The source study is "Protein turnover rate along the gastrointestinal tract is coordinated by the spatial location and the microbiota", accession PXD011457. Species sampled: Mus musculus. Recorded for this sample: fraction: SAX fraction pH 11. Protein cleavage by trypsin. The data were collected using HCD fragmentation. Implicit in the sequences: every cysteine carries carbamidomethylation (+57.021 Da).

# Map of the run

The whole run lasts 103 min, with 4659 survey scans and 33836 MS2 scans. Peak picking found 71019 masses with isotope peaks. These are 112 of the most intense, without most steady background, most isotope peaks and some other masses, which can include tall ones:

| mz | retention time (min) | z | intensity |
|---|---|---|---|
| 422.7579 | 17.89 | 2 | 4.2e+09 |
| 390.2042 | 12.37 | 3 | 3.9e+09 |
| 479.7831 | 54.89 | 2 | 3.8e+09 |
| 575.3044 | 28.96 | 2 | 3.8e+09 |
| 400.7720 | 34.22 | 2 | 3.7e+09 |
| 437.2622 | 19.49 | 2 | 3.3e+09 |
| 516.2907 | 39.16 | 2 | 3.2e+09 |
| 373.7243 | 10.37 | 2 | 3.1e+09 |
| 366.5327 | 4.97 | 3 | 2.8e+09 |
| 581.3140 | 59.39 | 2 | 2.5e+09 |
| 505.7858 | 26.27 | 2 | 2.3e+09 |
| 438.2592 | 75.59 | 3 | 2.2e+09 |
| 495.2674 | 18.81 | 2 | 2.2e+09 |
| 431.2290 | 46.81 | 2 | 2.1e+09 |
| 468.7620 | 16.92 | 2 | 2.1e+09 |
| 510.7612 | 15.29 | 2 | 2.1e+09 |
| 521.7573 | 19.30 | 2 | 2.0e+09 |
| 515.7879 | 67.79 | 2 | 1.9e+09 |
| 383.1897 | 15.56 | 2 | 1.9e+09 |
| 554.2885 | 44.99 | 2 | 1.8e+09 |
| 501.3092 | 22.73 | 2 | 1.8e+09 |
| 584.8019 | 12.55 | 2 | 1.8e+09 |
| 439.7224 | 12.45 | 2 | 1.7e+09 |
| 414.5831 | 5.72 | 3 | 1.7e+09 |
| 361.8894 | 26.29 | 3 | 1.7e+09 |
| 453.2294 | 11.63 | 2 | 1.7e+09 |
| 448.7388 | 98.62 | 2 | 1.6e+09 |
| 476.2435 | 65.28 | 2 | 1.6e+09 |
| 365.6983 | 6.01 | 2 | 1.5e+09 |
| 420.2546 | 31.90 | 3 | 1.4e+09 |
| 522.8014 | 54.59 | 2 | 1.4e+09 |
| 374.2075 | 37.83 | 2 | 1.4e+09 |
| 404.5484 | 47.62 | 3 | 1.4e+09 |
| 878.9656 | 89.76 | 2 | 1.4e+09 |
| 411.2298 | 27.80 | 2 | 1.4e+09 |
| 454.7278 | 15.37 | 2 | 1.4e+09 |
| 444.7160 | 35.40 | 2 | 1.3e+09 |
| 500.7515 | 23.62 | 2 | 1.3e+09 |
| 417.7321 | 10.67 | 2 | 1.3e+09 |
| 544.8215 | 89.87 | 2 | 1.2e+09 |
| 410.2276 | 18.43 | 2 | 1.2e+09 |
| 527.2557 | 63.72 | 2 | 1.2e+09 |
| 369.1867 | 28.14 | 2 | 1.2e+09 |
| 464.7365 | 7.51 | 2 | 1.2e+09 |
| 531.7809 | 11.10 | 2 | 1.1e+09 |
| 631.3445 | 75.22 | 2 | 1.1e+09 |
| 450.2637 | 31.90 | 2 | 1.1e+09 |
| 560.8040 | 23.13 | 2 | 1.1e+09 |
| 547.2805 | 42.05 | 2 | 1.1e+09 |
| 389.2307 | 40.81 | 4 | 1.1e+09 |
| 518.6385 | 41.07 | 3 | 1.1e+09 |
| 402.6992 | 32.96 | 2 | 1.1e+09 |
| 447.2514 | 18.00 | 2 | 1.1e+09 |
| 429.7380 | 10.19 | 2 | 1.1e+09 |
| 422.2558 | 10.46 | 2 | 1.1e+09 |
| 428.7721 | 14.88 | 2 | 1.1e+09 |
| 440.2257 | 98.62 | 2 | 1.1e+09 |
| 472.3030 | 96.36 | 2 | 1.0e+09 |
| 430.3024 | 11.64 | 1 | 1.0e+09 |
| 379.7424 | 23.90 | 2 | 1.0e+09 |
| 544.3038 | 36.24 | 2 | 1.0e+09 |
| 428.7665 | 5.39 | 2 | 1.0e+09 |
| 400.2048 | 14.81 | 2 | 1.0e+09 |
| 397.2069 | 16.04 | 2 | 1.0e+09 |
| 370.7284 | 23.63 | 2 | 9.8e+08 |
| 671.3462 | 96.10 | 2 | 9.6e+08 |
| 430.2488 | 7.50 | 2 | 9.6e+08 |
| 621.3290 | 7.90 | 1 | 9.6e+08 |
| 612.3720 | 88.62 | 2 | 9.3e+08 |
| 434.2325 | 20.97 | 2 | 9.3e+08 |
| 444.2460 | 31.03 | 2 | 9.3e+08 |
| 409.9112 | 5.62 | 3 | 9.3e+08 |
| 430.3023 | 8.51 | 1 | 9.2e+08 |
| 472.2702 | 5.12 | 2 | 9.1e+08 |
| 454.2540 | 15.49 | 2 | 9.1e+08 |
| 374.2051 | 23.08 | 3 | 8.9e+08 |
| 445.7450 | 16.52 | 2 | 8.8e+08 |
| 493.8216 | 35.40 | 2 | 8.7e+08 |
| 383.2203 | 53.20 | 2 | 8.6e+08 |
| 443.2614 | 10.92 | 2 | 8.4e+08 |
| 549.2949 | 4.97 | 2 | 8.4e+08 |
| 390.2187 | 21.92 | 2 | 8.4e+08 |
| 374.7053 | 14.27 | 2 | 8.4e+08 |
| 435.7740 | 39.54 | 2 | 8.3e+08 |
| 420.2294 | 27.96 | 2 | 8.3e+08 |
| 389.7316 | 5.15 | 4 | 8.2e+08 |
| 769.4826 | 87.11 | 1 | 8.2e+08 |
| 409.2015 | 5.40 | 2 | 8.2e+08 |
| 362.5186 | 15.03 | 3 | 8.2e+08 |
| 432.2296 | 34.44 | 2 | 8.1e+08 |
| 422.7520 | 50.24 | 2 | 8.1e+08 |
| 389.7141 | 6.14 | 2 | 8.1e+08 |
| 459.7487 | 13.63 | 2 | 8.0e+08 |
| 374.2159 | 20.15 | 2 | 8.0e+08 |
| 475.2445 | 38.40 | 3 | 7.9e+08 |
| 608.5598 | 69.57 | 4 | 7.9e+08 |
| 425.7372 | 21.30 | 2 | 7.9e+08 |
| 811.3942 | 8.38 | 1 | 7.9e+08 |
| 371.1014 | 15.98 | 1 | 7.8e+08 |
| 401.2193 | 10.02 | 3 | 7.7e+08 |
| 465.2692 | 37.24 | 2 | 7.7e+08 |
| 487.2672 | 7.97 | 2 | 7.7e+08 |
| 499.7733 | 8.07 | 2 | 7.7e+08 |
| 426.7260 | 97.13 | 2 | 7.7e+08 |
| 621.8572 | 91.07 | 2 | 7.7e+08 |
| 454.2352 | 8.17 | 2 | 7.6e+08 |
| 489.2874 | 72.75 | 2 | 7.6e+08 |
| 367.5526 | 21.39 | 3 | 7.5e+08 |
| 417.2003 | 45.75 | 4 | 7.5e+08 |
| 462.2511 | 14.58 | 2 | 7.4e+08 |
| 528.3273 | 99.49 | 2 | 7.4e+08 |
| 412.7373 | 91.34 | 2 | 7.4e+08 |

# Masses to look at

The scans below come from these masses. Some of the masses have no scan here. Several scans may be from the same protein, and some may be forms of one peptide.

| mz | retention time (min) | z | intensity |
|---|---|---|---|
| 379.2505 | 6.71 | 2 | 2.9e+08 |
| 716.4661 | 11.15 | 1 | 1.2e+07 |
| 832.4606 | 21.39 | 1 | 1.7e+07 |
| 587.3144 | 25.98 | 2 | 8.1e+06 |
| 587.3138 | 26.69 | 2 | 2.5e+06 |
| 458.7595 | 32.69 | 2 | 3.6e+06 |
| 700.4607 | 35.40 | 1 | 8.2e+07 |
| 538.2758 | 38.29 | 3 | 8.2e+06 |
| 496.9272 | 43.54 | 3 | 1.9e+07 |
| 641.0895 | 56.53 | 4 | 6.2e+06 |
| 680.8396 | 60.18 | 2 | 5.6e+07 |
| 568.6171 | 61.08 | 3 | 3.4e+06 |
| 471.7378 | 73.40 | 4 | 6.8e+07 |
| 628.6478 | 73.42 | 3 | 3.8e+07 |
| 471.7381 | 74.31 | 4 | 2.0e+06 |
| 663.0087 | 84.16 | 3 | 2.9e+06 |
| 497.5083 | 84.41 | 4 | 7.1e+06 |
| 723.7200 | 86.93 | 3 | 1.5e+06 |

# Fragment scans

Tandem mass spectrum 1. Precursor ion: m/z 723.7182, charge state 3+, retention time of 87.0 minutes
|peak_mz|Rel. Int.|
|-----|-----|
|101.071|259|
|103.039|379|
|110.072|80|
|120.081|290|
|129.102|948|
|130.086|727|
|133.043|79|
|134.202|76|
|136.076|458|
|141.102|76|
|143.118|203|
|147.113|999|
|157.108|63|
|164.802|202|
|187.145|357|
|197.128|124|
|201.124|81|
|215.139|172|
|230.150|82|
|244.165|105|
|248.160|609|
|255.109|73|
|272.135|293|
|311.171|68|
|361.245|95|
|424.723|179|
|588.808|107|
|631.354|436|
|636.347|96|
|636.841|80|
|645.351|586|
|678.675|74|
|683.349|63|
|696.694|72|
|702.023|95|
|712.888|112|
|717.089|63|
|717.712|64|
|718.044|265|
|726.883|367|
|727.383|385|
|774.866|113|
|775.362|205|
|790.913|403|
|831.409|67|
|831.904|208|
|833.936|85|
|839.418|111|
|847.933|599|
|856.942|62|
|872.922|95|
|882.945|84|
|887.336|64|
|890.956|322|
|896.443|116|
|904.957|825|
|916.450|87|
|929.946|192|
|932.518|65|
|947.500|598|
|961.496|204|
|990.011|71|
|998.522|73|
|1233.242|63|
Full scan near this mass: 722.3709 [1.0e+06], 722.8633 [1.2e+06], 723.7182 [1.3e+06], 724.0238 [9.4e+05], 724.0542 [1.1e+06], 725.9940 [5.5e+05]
Candidate sequences:
  RDAYVSRLNTIYQNNLTK [99%]
From: Glutathione reductase, mitochondrial (Gsr, P47791)
Assignments: 101.071 Imm-Q, 129.102 y1-H2O+, 130.086 y1-NH3+, 136.076 Imm-Y, 147.113 y1+, 187.145 TI-CO internal, 197.128 TI-H2O internal, 215.139 TI internal, 230.150 y2-H2O+, 248.160 y2+, 255.109 b2-NH3+, 272.135 b2+, 361.245 y3+, 424.723 b7++, 588.808 b10++, 636.347 b11-H2O++, 636.841 b11-NH3++, 645.351 b11++, 717.712 p-H2O+++, 718.044 p-NH3+++, 726.883 b12++, 727.383 b12++ 13C, 790.913 b13++, 831.409 b7-NH3+, 839.418 b14-NH3++, 847.933 b14++, 896.443 b15-NH3++, 904.957 b15++, 961.496 b16++

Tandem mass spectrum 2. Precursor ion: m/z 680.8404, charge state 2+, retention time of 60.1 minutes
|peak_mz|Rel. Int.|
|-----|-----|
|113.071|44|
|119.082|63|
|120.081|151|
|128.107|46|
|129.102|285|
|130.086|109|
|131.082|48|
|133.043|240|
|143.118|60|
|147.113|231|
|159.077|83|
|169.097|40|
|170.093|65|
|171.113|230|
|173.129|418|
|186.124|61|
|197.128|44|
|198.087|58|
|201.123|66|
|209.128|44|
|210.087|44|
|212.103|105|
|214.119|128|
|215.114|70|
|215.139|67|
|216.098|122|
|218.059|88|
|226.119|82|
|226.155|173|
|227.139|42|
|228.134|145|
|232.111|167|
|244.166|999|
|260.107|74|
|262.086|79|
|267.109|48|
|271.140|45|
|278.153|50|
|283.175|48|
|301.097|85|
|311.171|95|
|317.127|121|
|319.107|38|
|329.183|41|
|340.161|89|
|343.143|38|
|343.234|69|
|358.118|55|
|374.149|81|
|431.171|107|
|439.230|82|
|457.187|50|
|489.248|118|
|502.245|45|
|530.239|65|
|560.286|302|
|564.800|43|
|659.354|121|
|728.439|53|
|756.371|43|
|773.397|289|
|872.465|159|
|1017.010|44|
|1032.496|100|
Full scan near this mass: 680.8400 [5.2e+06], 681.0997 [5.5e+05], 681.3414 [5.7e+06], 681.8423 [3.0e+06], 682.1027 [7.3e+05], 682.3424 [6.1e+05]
Candidate sequences:
  LGGTCVNVGCVPK [99%]
From: Glutathione reductase, mitochondrial (Gsr, P47791)
Assignments: 129.102 y1-H2O+, 130.086 y1-NH3+, 131.082 GT-CO internal, 133.043 Imm-C(cam), 143.118 a2+, 147.113 y1+, 159.077 GT internal, 171.113 b2+, 186.124 VN-CO internal, 197.128 VP internal, 198.087 GGT-H2O internal, 214.119 VN internal, 216.098 GGT internal, 218.059 GC internal, 226.155 y2-H2O+, 227.139 y2-NH3+, 228.134 b3+, 232.111 CV-CO internal, 244.166 y2+, 260.107 CV internal, 262.086 TC internal, 271.140 NVG internal, 301.097 GTC-H2O internal, 311.171 b4-H2O+, 317.127 VGC internal, 319.107 GTC internal, 329.183 b4+, 343.234 y3+, 374.149 CVN internal, 431.171 NVGC internal, 560.286 y5+, 659.354 y6+, 756.371 y7-NH3+, 773.397 y7+, 872.465 y8+, 1032.496 y9+

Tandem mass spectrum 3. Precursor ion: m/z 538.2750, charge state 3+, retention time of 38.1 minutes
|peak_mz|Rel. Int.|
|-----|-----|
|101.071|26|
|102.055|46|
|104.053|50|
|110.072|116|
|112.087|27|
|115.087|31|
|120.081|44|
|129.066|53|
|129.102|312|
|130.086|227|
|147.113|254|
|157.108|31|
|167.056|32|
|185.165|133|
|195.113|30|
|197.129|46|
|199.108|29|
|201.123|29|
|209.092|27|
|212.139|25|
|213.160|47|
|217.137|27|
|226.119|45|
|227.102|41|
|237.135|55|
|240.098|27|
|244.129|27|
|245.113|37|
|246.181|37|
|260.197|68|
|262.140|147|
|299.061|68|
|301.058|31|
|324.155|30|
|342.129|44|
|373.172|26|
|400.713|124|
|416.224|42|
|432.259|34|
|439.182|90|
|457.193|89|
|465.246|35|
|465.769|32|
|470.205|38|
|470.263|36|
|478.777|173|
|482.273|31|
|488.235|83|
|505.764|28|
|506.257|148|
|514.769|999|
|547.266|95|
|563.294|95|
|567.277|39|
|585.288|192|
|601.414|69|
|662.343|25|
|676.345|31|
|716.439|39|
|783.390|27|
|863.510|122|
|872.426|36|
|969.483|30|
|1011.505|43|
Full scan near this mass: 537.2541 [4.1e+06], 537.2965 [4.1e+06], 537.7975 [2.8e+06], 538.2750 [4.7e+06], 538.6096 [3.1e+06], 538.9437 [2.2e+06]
Candidate sequences:
  RASTMPRLDPPEDK [99%]
From: Pre-mRNA-splicing factor RBM22 (Rbm22, Q8BHS3)
Assignments: 102.055 Imm-E, 104.053 Imm-M, 112.087 Imm-R-NH3, 129.102 y1-H2O+, 130.086 y1-NH3+, 147.113 y1+, 195.113 PP internal, 199.108 PE-CO internal, 209.092 PE-H2O internal, 227.102 PE internal, 244.129 y2-H2O+, 245.113 y2-NH3+, 262.140 y2+, 324.155 PPE internal, 342.129 PED internal, 373.172 y3-H2O+, 400.713 b7++, 416.224 b4+, 439.182 DPPE internal, 482.273 PRLD internal, 488.235 y4+, 505.764 b9-H2O++, 506.257 b9-NH3++, 514.769 b9++, 547.266 b5+, 563.294 b10++, 567.277 y5-H2O+, 585.288 y5+, 676.345 b12++, 783.390 b7-NH3+, 1011.505 b9-NH3+

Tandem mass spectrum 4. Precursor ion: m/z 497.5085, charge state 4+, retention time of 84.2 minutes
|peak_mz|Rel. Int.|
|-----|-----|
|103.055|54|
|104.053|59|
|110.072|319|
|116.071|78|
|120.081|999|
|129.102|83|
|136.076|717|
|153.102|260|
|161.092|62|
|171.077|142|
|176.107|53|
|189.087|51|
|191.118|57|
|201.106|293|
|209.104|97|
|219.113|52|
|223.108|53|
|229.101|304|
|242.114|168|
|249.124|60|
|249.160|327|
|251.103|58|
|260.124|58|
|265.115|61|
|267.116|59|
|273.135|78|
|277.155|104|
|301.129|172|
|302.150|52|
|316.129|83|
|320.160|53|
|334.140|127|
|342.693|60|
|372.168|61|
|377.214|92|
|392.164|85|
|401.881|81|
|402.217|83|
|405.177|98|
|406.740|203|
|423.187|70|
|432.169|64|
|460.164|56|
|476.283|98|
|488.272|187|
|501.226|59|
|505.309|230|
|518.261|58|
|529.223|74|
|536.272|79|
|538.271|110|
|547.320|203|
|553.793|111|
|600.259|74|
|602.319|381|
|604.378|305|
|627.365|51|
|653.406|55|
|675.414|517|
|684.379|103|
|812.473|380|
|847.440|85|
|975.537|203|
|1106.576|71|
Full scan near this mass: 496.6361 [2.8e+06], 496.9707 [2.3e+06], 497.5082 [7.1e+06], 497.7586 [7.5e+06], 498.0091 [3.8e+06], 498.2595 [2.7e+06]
Candidate sequences:
  IYSTAFTPMYHAVTTRK [99%]
From: Glutathione reductase, mitochondrial (Gsr, P47791)
Assignments: 104.053 Imm-M, 110.072 Imm-H, 120.081 Imm-F, 129.102 y1-H2O+, 136.076 Imm-Y, 161.092 ST-CO internal, 171.077 ST-H2O internal, 189.087 ST internal, 191.118 AF-CO internal, 201.106 PM-CO internal, 209.104 HA internal, 219.113 AF internal, 223.108 YS-CO internal, 229.101 PM internal, 242.114 STA-H2O internal, 249.124 FT internal, 249.160 a2+, 251.103 YS internal, 260.124 STA internal, 273.135 YH-CO internal, 277.155 b2+, 301.129 YH internal, 302.150 TAF-H2O internal, 320.160 TAF internal, 372.168 YHA internal, 392.164 PMY internal, 401.881 y10+++, 402.217 y10+++ 13C, 406.740 y7++, 423.187 YSTA internal, 432.169 MYH internal, 488.272 y8++, 505.309 y4+, 518.261 b5-H2O+, 529.223 PMYH internal, 536.272 b5+, 553.793 y9++, 600.259 PMYHA internal, 602.319 y10++, 604.378 y5+, 675.414 y6+, 812.473 y7+, 975.537 y8+, 1106.576 y9+

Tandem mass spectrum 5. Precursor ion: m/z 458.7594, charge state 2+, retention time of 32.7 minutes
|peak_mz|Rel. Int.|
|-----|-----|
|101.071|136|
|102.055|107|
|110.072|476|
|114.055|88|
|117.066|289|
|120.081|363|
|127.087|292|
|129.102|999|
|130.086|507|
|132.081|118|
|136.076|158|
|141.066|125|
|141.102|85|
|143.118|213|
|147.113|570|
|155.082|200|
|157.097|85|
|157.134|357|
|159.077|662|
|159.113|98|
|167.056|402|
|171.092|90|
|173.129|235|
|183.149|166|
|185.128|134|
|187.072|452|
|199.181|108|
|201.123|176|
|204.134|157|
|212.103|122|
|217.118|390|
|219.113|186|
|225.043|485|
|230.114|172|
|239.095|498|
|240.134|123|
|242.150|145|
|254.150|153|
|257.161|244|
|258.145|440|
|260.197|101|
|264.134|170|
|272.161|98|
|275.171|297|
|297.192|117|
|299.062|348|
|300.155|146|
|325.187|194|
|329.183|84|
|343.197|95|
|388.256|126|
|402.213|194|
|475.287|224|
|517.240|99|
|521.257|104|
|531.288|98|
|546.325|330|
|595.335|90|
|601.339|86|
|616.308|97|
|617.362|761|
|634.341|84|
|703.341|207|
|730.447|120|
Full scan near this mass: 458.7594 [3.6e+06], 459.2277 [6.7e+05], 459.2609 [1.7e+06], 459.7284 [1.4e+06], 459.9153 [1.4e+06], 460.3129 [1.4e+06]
Candidate sequences:
  DAIAASIQK [99%]
From: Inositol polyphosphate multikinase (Ipmk, Q7TT16)
Assignments: 101.071 Imm-Q, 129.102 y1-H2O+, 130.086 y1-NH3+, 147.113 y1+, 159.077 a2+, 187.072 b2+, 212.103 AAS-H2O internal, 230.114 AAS internal, 257.161 y2-H2O+, 258.145 y2-NH3+, 272.161 a3+, 275.171 y2+, 300.155 b3+, 329.183 SIQ internal, 343.197 IAAS internal, 388.256 y3+, 475.287 y4+, 546.325 y5+, 617.362 y6+, 730.447 y7+

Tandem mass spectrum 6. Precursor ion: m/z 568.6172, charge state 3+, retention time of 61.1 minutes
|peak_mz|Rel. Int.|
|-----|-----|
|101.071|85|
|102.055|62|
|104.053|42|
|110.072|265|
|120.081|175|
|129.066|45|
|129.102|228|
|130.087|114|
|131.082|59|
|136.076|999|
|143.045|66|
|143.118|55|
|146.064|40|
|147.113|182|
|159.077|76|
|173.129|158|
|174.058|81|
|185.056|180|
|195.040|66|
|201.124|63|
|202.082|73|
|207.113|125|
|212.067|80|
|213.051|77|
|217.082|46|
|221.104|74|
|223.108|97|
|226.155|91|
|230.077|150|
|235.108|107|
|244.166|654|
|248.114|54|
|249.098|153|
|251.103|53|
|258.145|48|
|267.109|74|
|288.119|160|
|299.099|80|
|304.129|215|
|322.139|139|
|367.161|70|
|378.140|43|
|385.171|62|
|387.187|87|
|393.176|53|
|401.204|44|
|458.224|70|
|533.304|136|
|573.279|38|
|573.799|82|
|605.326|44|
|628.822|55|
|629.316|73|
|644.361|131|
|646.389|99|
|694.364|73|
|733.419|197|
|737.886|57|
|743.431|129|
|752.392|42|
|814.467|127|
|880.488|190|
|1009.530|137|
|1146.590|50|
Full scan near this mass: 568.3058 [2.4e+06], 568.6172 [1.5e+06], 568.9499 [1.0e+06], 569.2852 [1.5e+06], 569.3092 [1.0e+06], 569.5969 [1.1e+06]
Candidate sequences:
  DNSIQHEFSLTREK [99%]
From: Thy-1 membrane glycoprotein (Thy1, P01831)
Assignments: 101.071 Imm-Q, 102.055 Imm-E, 110.072 Imm-H, 120.081 Imm-F, 129.102 y1-H2O+, 130.087 y1-NH3+, 147.113 y1+, 202.082 a2+, 212.067 b2-H2O+, 213.051 b2-NH3+, 230.077 b2+, 258.145 y2-H2O+, 299.099 b3-H2O+, 533.304 y4+, 573.799 y9++, 628.822 y10-H2O++, 629.316 y10-NH3++, 646.389 y5+, 694.364 y11++, 733.419 y6+, 737.886 y12++, 880.488 y7+, 1009.530 y8+, 1146.590 y9+

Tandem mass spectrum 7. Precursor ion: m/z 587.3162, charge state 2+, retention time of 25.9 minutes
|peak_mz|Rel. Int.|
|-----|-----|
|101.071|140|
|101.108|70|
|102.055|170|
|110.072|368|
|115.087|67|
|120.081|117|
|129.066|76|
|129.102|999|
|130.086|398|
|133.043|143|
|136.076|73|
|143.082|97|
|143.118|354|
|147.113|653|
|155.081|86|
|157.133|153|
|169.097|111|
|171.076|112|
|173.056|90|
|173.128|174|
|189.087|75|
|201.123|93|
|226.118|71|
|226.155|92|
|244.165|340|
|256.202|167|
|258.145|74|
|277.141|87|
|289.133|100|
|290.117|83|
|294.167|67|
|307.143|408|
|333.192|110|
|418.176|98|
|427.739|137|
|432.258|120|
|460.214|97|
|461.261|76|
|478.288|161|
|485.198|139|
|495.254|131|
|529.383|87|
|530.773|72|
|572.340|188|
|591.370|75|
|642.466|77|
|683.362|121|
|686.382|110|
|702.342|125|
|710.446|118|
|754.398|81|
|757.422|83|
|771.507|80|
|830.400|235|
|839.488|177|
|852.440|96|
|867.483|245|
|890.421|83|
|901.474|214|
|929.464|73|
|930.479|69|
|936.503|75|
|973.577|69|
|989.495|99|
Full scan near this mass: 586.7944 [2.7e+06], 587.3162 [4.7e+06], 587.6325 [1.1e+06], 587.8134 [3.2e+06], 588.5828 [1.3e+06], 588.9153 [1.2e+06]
Candidate sequences:
  LAHRLFECK [99%]
From: Glutathione reductase, mitochondrial (Gsr, P47791)
Assignments: 101.108 Imm-K, 102.055 Imm-E, 110.072 Imm-H, 120.081 Imm-F, 129.102 y1-H2O+, 130.086 y1-NH3+, 133.043 Imm-C(cam), 147.113 y1+, 157.133 a2+, 289.133 y2-H2O+, 290.117 y2-NH3+, 307.143 y2+, 418.176 y3-H2O+, 461.261 b4-NH3+, 478.288 b4+, 495.254 y7++, 530.773 y8++, 591.370 b5+, 839.488 a7+, 852.440 y6+, 867.483 b7+, 989.495 y7+

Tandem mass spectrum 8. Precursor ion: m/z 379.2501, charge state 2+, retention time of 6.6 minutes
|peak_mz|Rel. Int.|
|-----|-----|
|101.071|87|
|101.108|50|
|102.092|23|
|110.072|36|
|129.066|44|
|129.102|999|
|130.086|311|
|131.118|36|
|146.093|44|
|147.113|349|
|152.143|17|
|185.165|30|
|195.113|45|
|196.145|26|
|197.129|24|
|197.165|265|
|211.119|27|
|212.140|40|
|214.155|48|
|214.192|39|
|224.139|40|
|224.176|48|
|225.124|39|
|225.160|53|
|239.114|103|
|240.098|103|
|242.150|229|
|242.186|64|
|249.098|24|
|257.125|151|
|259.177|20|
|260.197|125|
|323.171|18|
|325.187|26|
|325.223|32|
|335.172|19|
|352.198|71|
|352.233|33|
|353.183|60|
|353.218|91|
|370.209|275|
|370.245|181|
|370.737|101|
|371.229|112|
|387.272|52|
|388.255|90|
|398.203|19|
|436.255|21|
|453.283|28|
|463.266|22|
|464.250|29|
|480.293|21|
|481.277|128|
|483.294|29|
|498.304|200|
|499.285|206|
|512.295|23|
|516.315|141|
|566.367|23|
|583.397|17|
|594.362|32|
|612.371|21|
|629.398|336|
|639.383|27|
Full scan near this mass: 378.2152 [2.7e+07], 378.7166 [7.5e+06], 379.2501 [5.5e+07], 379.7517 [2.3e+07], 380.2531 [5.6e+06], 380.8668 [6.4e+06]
Candidate sequences:
  KIALNAK [35%]
  KLIGAQK [25%]
The fragments do not clearly separate these candidates.
Assignments (first sequence): 101.108 a1+, 129.102 y1-H2O+, 130.086 y1-NH3+, 147.113 y1+, 214.192 a2+, 224.176 b2-H2O+, 225.160 b2-NH3+, 242.186 b2+, 370.209 ALNA internal, 370.245 p-H2O++, 370.737 p-NH3++, 499.285 y5-NH3+, 516.315 y5+, 594.362 b6-NH3+, 612.371 y6-NH3+, 629.398 y6+

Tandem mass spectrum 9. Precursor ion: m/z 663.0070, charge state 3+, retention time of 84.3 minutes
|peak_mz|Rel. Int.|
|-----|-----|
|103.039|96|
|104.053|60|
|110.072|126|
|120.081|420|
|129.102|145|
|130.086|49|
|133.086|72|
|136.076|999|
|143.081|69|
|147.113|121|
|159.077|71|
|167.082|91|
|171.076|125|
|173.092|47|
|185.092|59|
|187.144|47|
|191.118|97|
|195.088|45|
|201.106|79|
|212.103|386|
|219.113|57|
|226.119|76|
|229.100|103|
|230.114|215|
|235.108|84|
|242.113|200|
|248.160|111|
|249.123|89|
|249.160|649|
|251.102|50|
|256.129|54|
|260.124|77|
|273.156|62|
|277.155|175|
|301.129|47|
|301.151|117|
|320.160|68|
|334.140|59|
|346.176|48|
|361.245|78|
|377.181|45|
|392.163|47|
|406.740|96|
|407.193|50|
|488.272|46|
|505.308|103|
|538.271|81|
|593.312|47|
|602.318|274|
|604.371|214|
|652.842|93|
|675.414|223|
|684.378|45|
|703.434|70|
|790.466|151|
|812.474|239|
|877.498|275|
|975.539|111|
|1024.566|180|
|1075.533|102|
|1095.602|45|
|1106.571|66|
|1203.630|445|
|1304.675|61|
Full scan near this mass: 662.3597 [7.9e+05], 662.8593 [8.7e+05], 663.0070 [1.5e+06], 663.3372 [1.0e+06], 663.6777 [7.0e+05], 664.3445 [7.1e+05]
Same neutral mass as scan 4, in a different charge state and at about the same time. The peaks in common include that scan's y4+, y6+, y7+, y7++, y8+, y8++, y9+ and y10++.
Candidate sequences:
  IYSTAFTPMYHAVTTRK [99%]
From: Glutathione reductase, mitochondrial (Gsr, P47791)
Assignments: 104.053 Imm-M, 110.072 Imm-H, 120.081 Imm-F, 129.102 y1-H2O+, 130.086 y1-NH3+, 136.076 Imm-Y, 147.113 y1+, 173.092 TA internal, 191.118 AF-CO internal, 201.106 PM-CO internal, 219.113 AF internal, 229.100 PM internal, 242.113 STA-H2O internal, 249.123 FT internal, 249.160 a2+, 251.102 YS internal, 260.124 STA internal, 277.155 b2+, 301.129 YH internal, 320.160 TAF internal, 346.176 b3-H2O+, 392.163 PMY internal, 406.740 y7++, 407.193 STAF internal, 488.272 y8++, 505.308 y4+, 593.312 y10-H2O++, 602.318 y10++, 652.842 y11++, 675.414 y6+, 812.474 y7+, 975.539 y8+, 1106.571 y9+, 1203.630 y10+, 1304.675 y11+
Further peaks fit a co-eluting peptide: ASAAFSSVGSVITK (2+, m/z 662.86): 159.077 b2+, 230.114 b3+, 248.160 y2+, 301.151 b4+, 361.245 y3+, 703.434 y7+, 790.466 y8+, 877.498 y9+, 1024.566 y10+, 1095.602 y11+

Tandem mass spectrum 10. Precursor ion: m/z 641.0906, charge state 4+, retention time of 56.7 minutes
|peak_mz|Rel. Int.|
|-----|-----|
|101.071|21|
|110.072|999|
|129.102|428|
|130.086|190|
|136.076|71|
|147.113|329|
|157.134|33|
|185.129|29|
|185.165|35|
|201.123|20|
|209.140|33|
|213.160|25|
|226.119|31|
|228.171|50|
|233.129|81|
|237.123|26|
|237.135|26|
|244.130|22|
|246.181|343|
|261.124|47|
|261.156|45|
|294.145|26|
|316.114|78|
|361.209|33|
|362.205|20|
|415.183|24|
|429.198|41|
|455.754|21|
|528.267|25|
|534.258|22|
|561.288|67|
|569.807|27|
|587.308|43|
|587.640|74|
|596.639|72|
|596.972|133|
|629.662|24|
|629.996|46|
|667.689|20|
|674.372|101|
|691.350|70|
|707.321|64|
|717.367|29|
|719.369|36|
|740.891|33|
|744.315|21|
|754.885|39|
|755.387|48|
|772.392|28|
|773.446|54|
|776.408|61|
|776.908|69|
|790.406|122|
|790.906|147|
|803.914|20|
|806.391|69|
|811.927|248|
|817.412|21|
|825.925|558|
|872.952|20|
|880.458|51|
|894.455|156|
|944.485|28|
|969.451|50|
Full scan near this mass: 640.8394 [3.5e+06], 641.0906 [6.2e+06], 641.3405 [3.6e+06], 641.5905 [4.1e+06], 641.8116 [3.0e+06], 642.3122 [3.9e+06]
Candidate sequences:
  INNQLRRNEQNGAAAHVIAEDVK at M+1 [99%]
From: DNA-directed RNA polymerase II subunit RPB1 (Polr2a, P08775)
Assignments: 101.071 Imm-Q, 110.072 Imm-H, 129.102 y1-H2O+, 130.086 y1-NH3+, 147.113 y1+, 157.134 IA-CO internal, 185.129 IA internal, 185.165 VI-CO internal, 209.140 HV-CO internal, 213.160 VI internal, 228.171 y2-H2O+, 237.135 HV internal, 246.181 y2+, 316.114 AED internal, 361.209 y3+, 415.183 AEDV internal, 429.198 IAED internal, 455.754 y8++, 561.288 y5+, 569.807 b9++, 596.639 b16+++, 596.972 b16+++ 13C, 629.662 b17+++, 629.996 b17+++ 13C, 674.372 y6+, 719.369 b12++, 754.885 b13++, 755.387 b13++ 13C, 772.392 b21+++, 773.446 y7+, 790.406 b14++, 790.906 b14++ 13C, 817.412 b15-NH3++, 825.925 b15++, 894.455 b16++

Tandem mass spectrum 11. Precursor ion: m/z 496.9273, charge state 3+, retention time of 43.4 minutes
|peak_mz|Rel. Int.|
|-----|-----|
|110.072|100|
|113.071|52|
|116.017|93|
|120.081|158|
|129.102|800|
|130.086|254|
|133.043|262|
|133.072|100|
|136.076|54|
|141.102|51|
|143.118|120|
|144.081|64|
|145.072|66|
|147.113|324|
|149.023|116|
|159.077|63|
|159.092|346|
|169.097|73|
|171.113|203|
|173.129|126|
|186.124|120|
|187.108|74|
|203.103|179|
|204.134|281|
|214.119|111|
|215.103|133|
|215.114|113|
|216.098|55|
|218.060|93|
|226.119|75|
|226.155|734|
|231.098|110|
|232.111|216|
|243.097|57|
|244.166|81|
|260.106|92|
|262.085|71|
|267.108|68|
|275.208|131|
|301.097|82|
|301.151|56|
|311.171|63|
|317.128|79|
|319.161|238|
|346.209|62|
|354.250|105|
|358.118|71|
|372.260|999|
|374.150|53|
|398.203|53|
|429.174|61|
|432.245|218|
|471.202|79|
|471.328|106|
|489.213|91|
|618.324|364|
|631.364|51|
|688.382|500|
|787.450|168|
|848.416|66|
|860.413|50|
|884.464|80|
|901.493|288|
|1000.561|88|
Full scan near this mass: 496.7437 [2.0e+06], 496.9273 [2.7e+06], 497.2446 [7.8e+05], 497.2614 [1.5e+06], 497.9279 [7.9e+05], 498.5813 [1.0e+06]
Against scan 2, this peptide measures about 128.09 Da heavier. Shared peaks include scan 2's b2+ and y1+. Shifted by that mass: that scan's y2+ to 372.260 (y3+ here), y3+ to 471.328 (y4+ here), y5+ to 688.382 (y6+ here), y6+ to 787.450 (y7+ here), y7+ to 901.493 (y8+ here).
Candidate sequences:
  LGGTCVNVGCVPKK [99%]
From: Glutathione reductase, mitochondrial (Gsr, P47791)
Assignments: 129.102 y1-H2O+, 130.086 y1-NH3+, 133.043 Imm-C(cam), 143.118 a2+, 147.113 y1+, 171.113 b2+, 216.098 GGT internal, 275.208 y2+, 311.171 b4-H2O+, 317.128 VGC internal, 354.250 y3-H2O+, 372.260 y3+, 374.150 CVN internal, 471.202 b5-H2O+, 471.328 y4+, 489.213 b5+, 631.364 y5+, 688.382 y6+, 787.450 y7+, 884.464 y8-NH3+, 901.493 y8+, 1000.561 y9+

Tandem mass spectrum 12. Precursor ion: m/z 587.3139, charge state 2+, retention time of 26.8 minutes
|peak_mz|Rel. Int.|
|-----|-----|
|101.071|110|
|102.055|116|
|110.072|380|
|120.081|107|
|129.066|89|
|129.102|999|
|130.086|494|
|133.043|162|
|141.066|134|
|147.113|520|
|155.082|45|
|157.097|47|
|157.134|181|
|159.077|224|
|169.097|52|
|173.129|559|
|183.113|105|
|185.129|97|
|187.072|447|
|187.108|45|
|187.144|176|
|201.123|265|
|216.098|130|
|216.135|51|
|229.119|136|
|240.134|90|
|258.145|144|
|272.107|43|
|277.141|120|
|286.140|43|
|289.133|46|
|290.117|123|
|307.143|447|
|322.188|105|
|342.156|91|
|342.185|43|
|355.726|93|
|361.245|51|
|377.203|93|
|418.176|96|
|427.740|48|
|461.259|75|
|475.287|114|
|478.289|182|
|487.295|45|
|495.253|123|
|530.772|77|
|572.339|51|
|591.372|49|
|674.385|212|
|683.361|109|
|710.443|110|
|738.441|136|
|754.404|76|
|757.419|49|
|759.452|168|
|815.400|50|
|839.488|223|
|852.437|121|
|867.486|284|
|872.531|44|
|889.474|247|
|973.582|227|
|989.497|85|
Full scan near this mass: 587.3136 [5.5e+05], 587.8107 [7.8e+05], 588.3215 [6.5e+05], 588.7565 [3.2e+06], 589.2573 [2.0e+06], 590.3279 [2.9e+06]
The same precursor as scan 7. Recurring here: that scan's b5+, b7+, y1+, y2+, y6+, y7+, y7++ and y8++.
Candidate sequences:
  LAHRLFECK [99%]
From: Glutathione reductase, mitochondrial (Gsr, P47791)
Assignments: 102.055 Imm-E, 110.072 Imm-H, 120.081 Imm-F, 129.102 y1-H2O+, 130.086 y1-NH3+, 133.043 Imm-C(cam), 147.113 y1+, 157.134 a2+, 185.129 b2+, 289.133 y2-H2O+, 290.117 y2-NH3+, 307.143 y2+, 322.188 b3+, 418.176 y3-H2O+, 461.259 b4-NH3+, 478.289 b4+, 495.253 y7++, 530.772 y8++, 591.372 b5+, 710.443 a6+, 738.441 b6+, 839.488 a7+, 852.437 y6+, 867.486 b7+, 989.497 y7+

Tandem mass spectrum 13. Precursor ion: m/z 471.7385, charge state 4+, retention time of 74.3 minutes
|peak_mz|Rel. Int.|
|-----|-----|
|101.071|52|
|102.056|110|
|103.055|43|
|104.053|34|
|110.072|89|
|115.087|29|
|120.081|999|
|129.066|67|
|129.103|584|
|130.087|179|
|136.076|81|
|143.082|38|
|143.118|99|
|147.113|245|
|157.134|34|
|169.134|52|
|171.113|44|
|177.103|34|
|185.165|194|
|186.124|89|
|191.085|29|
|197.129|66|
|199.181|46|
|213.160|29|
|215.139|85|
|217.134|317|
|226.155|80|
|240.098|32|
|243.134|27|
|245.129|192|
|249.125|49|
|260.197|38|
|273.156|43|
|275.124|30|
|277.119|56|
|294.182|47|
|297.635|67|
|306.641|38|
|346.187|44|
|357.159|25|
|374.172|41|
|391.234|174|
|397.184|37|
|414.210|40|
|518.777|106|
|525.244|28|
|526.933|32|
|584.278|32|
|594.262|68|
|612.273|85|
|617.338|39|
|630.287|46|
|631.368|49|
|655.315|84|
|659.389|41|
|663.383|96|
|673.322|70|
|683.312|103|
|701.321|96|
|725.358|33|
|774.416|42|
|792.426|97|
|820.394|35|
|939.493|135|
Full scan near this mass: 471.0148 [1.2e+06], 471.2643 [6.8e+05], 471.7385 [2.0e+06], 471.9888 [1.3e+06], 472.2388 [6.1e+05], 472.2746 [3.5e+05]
Candidate sequences:
  EERQSAFPFESGKPFK [99%]
From: Galectin-3 (Lgals3, P16110)
Assignments: 101.071 Imm-Q, 102.056 a1+, 120.081 Imm-F, 129.103 y1-H2O+, 130.087 y1-NH3+, 147.113 y1+, 186.124 GK internal, 217.134 FP-CO internal, 226.155 KP internal, 245.129 FP internal, 249.125 FE-CO internal, 273.156 SGK internal, 277.119 FE internal, 294.182 y2+, 306.641 b5-H2O++, 346.187 y9+++, 374.172 PFE internal, 391.234 y3+, 397.184 b3-H2O+, 414.210 ERQ internal, 518.777 y9++, 525.244 b4-H2O+, 612.273 b5-H2O+, 630.287 b5+, 663.383 y6+, 683.312 b12++, 701.321 b6+, 774.416 y7-H2O+, 792.426 y7+, 939.493 y8+

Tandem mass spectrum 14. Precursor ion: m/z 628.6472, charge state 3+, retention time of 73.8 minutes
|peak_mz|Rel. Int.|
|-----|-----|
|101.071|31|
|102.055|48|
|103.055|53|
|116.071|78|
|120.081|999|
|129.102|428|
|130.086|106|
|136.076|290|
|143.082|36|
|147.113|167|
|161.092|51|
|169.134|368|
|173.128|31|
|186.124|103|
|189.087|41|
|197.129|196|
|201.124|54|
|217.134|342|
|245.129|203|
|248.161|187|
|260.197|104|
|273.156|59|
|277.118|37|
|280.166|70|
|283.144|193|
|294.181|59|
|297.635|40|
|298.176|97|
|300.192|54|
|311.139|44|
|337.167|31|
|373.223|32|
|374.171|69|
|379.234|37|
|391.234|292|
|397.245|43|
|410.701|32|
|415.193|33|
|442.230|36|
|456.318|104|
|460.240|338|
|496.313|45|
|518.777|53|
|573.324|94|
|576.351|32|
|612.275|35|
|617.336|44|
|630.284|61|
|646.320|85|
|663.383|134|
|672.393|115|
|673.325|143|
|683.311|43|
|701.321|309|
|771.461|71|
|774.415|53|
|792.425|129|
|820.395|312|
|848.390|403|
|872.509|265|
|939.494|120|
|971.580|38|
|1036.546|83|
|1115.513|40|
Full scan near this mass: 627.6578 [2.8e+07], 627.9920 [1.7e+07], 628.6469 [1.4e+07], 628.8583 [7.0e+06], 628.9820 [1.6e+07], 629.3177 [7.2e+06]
The same neutral mass as scan 13, at another charge. The peaks in common include scan 13's b12++, y1+, y2+, y3+, y6+, y7+, y8+ and y9++.
Candidate sequences:
  EERQSAFPFESGKPFK [99%]
From: Galectin-3 (Lgals3, P16110)
Assignments: 101.071 Imm-Q, 102.055 a1+, 120.081 Imm-F, 129.102 y1-H2O+, 130.086 y1-NH3+, 147.113 y1+, 273.156 SGK internal, 280.166 y5-NH3++, 294.181 y2+, 373.223 y3-H2O+, 374.171 PFE internal, 391.234 y3+, 415.193 b3+, 518.777 y9++, 576.351 y5+, 612.275 b5-H2O+, 630.284 b5+, 646.320 PFESGK internal, 663.383 y6+, 673.325 a6+, 683.311 b12++, 701.321 b6+, 774.415 y7-H2O+, 792.425 y7+, 820.395 a7+, 848.390 b7+, 939.494 y8+, 1036.546 y9+
Further peaks fit a co-eluting peptide: STPVTVVLPDTK (2+, m/z 628.86): 189.087 b2+, 248.161 y2+, 460.240 y4+, 573.324 y5+, 672.393 y6+, 771.461 y7+, 872.509 y8+, 971.580 y9+

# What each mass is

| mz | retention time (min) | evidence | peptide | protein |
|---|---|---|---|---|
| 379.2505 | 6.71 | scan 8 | KIALNAK (only a guess) | - |
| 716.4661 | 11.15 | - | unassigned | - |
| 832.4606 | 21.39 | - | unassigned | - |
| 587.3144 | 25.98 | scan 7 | LAHRLFECK | Gsr |
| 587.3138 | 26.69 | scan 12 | LAHRLFECK | Gsr |
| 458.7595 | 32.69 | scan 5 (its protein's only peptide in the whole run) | DAIAASIQK | Ipmk (rests on one peptide) |
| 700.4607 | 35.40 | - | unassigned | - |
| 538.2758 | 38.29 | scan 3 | RASTMPRLDPPEDK | Rbm22 |
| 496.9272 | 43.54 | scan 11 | LGGTCVNVGCVPKK | Gsr |
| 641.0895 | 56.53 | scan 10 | INNQLRRNEQNGAAAHVIAEDVK at M+1 | Polr2a |
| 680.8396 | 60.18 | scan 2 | LGGTCVNVGCVPK | Gsr |
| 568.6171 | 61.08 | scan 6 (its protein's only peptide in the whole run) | DNSIQHEFSLTREK | Thy1 (rests on one peptide) |
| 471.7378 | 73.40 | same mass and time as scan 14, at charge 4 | EERQSAFPFESGKPFK | Lgals3 |
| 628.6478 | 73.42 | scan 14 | EERQSAFPFESGKPFK | Lgals3 |
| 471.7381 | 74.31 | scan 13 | EERQSAFPFESGKPFK | Lgals3 |
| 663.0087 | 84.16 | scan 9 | IYSTAFTPMYHAVTTRK | Gsr |
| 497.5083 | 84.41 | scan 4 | IYSTAFTPMYHAVTTRK | Gsr |
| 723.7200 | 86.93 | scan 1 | RDAYVSRLNTIYQNNLTK | Gsr |

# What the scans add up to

- Scans 1, 2, 4, 7, 9, 11 and 12: 5 peptides of Glutathione reductase, mitochondrial (Gsr, P47791). These scans cover residues 76-89, 125-142, 371-379 and 420-436 of its 500 residues.